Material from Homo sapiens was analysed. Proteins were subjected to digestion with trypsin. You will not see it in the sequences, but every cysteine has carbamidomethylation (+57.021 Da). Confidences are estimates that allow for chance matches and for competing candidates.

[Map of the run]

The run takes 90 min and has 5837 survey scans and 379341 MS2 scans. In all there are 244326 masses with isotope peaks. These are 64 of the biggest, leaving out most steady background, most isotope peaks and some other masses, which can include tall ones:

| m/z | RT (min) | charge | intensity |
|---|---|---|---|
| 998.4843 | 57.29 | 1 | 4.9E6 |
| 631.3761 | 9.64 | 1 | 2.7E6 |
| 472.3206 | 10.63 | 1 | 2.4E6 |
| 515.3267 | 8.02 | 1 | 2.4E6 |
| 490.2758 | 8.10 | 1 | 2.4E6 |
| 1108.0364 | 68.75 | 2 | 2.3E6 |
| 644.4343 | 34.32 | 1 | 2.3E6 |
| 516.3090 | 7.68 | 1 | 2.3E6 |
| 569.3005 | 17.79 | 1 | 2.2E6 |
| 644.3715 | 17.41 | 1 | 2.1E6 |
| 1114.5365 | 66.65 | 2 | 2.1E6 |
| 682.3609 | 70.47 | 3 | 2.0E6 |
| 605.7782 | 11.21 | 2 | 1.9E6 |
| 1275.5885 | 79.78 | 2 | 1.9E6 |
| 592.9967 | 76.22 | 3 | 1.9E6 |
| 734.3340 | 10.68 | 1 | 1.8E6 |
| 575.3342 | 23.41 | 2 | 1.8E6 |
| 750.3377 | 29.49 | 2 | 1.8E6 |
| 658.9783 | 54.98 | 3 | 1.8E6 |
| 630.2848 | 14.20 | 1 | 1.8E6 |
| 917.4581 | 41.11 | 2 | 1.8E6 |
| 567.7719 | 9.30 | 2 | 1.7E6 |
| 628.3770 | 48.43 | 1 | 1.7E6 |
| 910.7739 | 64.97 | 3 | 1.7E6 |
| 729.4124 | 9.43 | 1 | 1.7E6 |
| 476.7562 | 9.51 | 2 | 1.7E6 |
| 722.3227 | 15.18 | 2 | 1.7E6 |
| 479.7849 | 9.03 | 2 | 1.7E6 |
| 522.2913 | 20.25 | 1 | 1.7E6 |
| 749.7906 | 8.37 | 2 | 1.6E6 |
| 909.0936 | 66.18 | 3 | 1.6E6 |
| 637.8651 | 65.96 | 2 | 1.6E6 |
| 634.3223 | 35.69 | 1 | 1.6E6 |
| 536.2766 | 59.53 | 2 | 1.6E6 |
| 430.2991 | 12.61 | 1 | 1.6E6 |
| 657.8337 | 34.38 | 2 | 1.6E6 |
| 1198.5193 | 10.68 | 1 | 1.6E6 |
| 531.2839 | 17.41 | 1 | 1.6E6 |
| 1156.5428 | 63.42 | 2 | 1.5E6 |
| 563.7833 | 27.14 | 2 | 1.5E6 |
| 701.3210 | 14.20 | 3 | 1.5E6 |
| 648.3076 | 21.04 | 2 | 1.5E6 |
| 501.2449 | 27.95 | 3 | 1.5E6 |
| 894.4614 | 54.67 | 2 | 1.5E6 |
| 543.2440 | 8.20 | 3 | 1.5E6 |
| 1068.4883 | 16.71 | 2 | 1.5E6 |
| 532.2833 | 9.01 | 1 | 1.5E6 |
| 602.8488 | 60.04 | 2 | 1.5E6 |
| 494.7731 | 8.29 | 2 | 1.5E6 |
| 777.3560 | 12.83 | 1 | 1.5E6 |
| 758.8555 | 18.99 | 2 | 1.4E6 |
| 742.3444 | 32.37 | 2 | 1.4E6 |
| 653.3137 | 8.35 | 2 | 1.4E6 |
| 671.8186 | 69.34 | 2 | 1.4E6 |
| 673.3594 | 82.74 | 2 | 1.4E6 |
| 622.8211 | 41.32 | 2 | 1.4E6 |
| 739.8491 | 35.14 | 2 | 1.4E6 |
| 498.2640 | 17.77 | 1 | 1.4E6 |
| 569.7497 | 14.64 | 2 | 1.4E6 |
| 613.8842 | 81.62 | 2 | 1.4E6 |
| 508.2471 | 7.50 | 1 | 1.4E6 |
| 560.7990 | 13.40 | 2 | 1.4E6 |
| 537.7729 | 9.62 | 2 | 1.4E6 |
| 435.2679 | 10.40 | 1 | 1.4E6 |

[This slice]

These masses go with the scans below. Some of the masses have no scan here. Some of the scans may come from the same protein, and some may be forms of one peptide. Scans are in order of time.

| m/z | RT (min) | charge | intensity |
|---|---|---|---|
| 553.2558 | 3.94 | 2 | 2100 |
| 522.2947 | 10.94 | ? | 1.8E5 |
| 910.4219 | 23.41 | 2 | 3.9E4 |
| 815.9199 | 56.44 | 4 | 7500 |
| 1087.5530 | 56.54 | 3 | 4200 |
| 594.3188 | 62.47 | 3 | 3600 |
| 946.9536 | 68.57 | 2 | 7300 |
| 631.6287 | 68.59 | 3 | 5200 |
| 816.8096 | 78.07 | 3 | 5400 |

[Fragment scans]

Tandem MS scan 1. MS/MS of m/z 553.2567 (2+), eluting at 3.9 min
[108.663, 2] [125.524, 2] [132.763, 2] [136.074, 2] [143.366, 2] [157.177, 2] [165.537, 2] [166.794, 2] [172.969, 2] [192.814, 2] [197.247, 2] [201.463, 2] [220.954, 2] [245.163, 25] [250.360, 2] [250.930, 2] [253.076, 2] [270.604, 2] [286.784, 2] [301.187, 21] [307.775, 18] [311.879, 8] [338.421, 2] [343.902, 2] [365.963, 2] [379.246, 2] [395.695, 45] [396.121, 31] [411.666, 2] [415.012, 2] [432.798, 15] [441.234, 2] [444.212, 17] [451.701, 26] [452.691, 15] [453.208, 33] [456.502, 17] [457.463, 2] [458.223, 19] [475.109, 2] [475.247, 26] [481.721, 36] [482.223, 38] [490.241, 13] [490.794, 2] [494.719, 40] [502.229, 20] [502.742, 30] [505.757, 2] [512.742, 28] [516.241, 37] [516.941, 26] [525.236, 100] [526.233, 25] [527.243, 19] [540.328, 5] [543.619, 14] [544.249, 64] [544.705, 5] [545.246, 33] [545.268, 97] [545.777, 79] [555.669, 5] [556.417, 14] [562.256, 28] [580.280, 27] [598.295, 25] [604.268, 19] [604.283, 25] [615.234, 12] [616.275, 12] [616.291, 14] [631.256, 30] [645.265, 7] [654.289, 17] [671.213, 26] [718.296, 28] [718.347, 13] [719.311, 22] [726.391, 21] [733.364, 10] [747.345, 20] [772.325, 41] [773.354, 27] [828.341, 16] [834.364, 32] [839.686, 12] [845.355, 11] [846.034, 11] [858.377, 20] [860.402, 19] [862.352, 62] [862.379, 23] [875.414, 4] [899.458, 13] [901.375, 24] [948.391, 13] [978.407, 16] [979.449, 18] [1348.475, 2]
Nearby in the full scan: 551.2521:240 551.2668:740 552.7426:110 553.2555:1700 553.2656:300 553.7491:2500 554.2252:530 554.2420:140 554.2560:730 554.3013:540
Fragment assignments: y3 301.187 | y5-NH3 458.223 | y5 475.247 | b4 502.229 | y9++ 502.742 | precursor-H2O++ 544.249 | y6 604.283 | b5 631.256 | b6 718.296 | y7 719.311 | y8-NH3 858.377 | b8 862.352 | y8 875.414
Best candidate: TERDESSGPK (confidence 0.99)

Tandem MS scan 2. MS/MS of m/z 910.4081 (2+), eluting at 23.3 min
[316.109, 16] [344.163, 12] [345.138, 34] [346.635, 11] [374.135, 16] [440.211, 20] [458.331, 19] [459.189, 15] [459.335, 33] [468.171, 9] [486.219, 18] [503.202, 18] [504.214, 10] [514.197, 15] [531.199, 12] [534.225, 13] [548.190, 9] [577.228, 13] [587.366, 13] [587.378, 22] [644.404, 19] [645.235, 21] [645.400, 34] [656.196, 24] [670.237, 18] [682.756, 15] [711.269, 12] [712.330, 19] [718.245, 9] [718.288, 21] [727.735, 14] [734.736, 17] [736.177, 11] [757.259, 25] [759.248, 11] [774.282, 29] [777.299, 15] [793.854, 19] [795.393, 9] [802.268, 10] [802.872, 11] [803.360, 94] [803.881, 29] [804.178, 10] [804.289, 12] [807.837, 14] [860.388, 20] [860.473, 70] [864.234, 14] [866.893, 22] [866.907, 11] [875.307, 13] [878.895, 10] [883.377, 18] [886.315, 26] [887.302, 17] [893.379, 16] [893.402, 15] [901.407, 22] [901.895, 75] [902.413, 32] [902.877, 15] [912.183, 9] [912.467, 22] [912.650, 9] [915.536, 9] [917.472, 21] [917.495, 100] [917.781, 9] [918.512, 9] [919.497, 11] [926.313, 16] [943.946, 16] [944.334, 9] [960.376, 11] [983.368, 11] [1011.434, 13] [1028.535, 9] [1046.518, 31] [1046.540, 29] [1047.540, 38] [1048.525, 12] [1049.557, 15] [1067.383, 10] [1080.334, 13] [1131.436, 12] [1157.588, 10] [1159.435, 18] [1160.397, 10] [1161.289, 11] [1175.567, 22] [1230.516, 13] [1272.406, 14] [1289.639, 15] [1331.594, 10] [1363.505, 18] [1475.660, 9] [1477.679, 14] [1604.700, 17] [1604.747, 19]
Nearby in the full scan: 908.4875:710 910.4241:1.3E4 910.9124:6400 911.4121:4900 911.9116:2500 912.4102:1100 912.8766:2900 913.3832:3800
Fragment assignments: b3 345.138 | y4 458.331 | b5 531.199 | y5 587.378 | y6 644.404 | b6 645.235 | b7-NH3 757.259 | b7 774.282 | y15-H2O++ 793.854 | y15++ 802.872 | y8 860.473 | y16++ 866.893 | b8-NH3 886.315 | precursor-H2O++ 901.407 | precursor-NH3++ 901.895 | y9 917.495 | y10-H2O 1028.535 | y10 1046.540 | y11-H2O 1157.588 | y11 1175.567 | y12 1289.639 | y14 1475.660 | y15 1604.747
Best candidate: SQEGENEEGSEGELVVK (confidence 0.99)

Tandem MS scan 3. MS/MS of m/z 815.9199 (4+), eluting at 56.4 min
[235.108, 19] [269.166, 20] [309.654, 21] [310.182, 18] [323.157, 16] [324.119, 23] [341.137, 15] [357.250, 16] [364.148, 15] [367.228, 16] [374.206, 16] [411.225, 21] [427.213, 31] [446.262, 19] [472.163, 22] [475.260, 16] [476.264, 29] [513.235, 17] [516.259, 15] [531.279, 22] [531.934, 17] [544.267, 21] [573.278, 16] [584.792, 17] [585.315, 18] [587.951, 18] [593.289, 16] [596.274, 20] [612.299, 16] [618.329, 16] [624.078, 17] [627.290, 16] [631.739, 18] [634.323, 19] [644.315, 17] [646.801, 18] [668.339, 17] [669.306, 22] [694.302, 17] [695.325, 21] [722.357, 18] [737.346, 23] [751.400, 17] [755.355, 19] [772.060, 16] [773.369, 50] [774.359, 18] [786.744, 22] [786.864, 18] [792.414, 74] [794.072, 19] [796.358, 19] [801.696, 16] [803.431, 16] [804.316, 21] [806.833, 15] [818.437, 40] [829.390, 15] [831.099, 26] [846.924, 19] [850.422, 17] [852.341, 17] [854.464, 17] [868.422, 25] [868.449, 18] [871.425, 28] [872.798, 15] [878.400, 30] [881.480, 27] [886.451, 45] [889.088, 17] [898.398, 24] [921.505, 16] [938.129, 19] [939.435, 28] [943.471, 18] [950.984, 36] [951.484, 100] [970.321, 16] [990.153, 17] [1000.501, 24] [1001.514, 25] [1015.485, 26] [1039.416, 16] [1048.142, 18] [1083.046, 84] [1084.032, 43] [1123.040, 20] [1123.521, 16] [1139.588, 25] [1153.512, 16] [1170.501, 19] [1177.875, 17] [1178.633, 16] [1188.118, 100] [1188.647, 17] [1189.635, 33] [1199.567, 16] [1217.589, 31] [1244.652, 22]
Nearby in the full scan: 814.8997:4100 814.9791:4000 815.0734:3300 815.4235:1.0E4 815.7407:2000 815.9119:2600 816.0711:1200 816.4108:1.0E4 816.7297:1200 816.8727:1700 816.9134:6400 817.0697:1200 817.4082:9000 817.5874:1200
Fragment assignments: internal PIY 374.206 | y4 446.262 | b5 544.267 | b6-H2O 627.290 | y17+++ 634.323 | b18+++ 668.339 | y19+++ 722.357 | b7-H2O 755.355 | b7 773.369 | y21+++ 792.414 | b8-H2O 868.449 | y23+++ 872.798 | b8 886.451 | y17++ 950.984 | y18++ 1001.514 | y19++ 1083.046 | y20++ 1139.588 | y21++ 1188.118 | y22++ 1244.652
Best candidate: LEATETQLPIYTPLTHHGELTGHFQGEIK (confidence 0.90)

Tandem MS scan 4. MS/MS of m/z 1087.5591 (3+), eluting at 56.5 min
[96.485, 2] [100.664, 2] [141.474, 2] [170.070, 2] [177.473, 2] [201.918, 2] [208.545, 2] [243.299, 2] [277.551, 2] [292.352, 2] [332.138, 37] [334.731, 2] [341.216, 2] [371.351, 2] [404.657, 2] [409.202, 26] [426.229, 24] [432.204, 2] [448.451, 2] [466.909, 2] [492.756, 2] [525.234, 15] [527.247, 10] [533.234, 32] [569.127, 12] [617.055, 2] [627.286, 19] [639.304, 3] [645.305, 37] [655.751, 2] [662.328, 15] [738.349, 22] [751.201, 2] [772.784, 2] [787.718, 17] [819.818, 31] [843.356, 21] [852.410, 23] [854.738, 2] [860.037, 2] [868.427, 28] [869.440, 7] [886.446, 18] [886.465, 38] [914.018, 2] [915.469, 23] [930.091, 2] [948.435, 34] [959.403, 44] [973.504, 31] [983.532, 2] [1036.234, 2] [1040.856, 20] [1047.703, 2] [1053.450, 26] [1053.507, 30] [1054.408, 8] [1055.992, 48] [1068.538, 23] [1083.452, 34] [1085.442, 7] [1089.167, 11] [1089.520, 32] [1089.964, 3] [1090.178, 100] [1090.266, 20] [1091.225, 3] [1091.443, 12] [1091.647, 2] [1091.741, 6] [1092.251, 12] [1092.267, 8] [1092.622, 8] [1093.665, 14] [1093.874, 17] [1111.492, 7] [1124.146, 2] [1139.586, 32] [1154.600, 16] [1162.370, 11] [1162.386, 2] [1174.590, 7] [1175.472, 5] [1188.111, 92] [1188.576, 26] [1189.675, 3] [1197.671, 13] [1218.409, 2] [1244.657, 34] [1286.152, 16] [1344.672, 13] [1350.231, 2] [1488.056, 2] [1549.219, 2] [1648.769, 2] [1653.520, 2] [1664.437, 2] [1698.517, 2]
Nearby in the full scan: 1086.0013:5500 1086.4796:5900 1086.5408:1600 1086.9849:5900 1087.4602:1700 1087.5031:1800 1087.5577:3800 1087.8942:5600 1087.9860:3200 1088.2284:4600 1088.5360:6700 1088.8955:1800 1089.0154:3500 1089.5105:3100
Same neutral mass as scan 3, in a different charge state and at about the same time. Shared peaks include that scan's b8, y20++, y21++ and y22++.
Fragment assignments: b6 645.305 | b8 886.446 | y8 915.469 | b17++ 973.504 | y20++ 1139.586 | y21++ 1188.111 | y22++ 1244.657
Best candidate: LEATETQLPIYTPLTHHGELTGHFQGEIK (confidence 0.60)

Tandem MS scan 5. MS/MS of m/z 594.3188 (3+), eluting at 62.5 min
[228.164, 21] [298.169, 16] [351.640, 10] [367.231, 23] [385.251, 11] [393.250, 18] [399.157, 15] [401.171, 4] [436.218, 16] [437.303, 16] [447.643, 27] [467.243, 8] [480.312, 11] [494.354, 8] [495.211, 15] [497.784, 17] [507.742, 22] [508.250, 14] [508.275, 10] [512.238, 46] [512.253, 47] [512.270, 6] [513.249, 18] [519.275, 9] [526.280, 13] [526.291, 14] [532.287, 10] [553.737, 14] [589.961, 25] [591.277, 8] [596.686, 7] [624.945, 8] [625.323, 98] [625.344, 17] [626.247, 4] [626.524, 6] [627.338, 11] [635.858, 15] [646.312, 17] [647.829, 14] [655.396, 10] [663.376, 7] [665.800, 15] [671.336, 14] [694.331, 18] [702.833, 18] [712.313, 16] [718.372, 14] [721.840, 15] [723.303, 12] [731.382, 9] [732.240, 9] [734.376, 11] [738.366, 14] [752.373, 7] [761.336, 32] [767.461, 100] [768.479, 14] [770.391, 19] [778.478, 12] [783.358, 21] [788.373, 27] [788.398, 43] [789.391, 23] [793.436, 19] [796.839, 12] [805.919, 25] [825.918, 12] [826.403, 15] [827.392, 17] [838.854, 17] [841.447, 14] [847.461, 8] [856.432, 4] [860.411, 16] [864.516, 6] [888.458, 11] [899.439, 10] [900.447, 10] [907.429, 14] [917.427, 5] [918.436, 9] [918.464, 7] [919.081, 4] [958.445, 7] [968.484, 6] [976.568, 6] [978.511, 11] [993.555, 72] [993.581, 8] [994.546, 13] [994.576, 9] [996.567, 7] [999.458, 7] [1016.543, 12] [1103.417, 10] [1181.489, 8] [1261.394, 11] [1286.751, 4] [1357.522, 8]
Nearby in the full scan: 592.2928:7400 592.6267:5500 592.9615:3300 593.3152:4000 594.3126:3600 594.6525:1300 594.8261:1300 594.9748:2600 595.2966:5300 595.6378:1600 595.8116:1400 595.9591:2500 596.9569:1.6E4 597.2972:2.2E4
Fragment assignments: y3 399.157 | y4-NH3 495.211 | y8++ 507.742 | y4 512.253 | internal EYLL 519.275 | internal PIISD 526.280 | y5 625.323 | b7 767.461 | y13++ 770.391 | y6 788.398 | y14-NH3++ 825.918 | b8 864.516 | y7-H2O 899.439 | y7-H2O M+1 900.447 | y7 917.427 | b9 993.555
Best candidate: LKPIISDPEYLLDQH (confidence 0.99)

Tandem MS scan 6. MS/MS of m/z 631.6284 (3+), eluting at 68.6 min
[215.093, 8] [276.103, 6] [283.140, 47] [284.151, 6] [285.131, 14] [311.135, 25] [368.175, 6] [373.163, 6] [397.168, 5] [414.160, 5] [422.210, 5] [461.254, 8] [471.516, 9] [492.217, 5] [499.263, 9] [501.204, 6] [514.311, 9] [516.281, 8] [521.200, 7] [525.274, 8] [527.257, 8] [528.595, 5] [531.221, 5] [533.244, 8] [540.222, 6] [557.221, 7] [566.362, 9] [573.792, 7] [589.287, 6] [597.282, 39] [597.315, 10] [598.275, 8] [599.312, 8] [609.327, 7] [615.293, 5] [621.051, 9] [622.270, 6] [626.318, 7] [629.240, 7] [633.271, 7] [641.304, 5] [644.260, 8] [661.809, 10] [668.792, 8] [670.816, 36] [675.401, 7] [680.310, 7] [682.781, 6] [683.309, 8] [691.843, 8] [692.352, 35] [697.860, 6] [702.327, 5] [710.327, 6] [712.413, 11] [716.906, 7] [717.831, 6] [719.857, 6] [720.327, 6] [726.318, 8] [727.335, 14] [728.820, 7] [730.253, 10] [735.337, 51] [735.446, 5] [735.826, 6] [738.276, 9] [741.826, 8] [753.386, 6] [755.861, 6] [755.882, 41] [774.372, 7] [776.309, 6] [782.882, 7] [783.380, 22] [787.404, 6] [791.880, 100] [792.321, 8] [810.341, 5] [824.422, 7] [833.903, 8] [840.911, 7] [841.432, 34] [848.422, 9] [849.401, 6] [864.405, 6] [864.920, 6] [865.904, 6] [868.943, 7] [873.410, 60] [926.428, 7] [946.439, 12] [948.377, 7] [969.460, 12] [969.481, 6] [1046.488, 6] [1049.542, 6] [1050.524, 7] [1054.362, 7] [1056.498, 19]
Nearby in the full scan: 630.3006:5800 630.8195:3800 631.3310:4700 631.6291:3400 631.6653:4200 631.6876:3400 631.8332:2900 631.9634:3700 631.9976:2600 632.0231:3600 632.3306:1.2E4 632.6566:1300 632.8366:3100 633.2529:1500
Fragment assignments: a2 283.140 | b2 311.135 | internal EFHS 501.204 | internal LEFH 527.257 | y10++ 597.282 | y5 609.327 | y11-H2O++ 661.809 | y11++ 670.816 | y12++ 735.337 | b12-H2O++ 741.826 | y13-H2O++ 782.882 | y13++ 791.880 | y14-H2O++ 864.405 | y14++ 873.410 | y9 1056.498
Best candidate: FYLEFHSSCLESFVK (confidence 0.99)

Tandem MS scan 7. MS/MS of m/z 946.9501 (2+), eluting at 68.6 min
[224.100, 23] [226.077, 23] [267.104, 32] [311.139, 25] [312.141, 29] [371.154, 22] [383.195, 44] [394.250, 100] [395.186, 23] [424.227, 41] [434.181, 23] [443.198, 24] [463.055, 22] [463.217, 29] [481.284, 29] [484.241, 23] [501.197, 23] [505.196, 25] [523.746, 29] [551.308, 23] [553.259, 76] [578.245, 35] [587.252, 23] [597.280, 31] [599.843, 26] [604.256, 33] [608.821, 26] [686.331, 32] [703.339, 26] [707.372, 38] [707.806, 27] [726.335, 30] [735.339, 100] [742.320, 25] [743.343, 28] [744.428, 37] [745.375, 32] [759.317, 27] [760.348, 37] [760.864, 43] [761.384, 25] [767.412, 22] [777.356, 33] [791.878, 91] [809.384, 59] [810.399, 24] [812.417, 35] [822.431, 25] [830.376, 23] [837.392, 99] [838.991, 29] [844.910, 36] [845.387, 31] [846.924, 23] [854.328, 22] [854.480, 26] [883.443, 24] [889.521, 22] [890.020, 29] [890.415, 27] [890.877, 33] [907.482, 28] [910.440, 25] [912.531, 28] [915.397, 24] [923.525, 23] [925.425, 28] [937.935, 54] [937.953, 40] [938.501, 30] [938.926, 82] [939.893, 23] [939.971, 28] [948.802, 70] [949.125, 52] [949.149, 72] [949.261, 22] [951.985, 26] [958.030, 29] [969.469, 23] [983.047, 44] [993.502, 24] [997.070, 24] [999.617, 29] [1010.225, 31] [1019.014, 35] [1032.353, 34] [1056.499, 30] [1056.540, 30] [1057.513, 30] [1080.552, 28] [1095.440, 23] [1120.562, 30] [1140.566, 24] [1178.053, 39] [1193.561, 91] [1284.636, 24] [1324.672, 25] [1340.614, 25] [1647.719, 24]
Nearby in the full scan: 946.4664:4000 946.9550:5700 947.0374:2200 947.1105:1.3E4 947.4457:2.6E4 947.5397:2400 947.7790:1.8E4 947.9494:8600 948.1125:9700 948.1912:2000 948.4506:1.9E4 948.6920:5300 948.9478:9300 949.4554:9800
Same neutral mass as scan 6, in a different charge state and at about the same time. The peaks in common include that scan's b2, y9, y10++, y12++ and y13++.
Fragment assignments: b2 311.139 | b3 424.227 | internal ESFV 463.217 | b4 553.259 | y10++ 597.280 | y12-H2O++ 726.335 | y12++ 735.339 | y13++ 791.878 | b6 837.392 | precursor-H2O++ 937.935 | y8 969.469 | y9 1056.499 | y10 1193.561 | y11 1340.614 | b13 1647.719
Best candidate: FYLEFHSSCLESFVK (confidence 0.99)

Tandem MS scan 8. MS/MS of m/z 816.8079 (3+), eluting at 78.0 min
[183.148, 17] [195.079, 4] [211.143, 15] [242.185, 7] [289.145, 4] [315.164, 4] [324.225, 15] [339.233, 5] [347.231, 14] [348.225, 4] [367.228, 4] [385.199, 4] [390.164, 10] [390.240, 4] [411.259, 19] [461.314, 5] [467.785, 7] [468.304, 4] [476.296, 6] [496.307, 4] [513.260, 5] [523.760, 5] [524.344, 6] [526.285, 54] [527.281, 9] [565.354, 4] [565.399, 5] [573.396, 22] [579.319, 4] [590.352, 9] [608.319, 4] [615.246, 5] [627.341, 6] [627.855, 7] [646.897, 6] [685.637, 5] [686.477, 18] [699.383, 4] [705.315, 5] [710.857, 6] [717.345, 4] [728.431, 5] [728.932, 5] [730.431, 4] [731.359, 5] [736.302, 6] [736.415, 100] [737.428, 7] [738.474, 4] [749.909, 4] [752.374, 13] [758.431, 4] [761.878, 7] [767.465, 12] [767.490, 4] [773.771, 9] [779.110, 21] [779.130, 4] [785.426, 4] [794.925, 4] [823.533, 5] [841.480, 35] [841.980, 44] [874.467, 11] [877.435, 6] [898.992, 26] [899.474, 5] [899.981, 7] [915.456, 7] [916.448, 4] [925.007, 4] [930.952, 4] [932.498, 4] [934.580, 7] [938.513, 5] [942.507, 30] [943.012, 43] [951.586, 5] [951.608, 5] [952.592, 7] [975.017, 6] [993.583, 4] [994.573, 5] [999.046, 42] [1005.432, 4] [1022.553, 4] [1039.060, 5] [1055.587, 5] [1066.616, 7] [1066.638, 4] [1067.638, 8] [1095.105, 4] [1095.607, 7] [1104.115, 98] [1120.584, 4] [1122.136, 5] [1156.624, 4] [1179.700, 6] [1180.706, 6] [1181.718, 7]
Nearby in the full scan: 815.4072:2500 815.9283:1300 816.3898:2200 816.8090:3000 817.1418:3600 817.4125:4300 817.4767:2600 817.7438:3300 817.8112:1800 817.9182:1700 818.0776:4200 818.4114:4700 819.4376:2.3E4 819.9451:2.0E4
Relative to scan 5, this peptide measures about 667.47 Da heavier. Shared peaks include scan 5's b7. Shifted by that mass, divided by the ion's charge: that scan's y3 to 1066.616 (y9 here), y4 to 1179.700 (y10 here), y8++ to 841.480 (y14++ here), y13++ to 1104.115 (y19++ here).
Fragment assignments: b2 242.185 | internal PII 324.225 | b3 339.233 | y3 347.231 | internal PEY 390.164 | internal PIIS 411.259 | y8-NH3++ 467.785 | y8++ 476.296 | internal PIISD 526.285 | b5 565.399 | y5 573.396 | y10++ 590.352 | y11++ 646.897 | y6 686.477 | y12++ 728.431 | y12++ M+1 728.932 | internal PEYLLD 731.359 | y19+++ 736.415 | b7 767.465 | y20+++ 779.110 | y7 823.533 | y14++ 841.480 | y14++ M+1 841.980 | y15++ 898.992 | y8-NH3 934.580 | b16++ 938.513 | y16++ 942.507 | y16++ M+1 943.012 | y8 951.608 | y17++ 999.046 | y18++ 1055.587 | y9 1066.616 | b19++ 1095.105 | y19-NH3++ 1095.607 | y19++ 1104.115 | b10 1156.624 | y10 1179.700 | y10 M+1 1180.706 | y10 M+2 1181.718
Best candidate: LKPIISDPEYLLDQHILISIK (confidence 0.99)

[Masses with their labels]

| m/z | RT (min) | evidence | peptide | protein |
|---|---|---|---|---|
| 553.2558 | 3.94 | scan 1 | TERDESSGPK | INPP5D |
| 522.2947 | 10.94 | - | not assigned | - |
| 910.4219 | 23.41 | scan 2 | SQEGENEEGSEGELVVK | INPP5D |
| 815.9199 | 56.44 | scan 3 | LEATETQLPIYTPLTHHGELTGHFQGEIK | INPP5D |
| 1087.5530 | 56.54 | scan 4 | LEATETQLPIYTPLTHHGELTGHFQGEIK (uncertain) | INPP5D, if the peptide is right |
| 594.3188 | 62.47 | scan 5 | LKPIISDPEYLLDQH | INPP5D |
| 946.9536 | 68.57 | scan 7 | FYLEFHSSCLESFVK | INPP5D |
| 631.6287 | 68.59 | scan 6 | FYLEFHSSCLESFVK | INPP5D |
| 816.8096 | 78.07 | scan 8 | LKPIISDPEYLLDQHILISIK | INPP5D |

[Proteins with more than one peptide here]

- Scans 1, 2, 3, 5, 6, 7 and 8: 6 peptides of Phosphatidylinositol 3,4,5-trisphosphate 5-phosphatase 1 (INPP5D, Q92835). These scans cover residues 748-779, 787-807, 824-852 and 870-879 of its 1189 residues. Scan 4 may belong here too.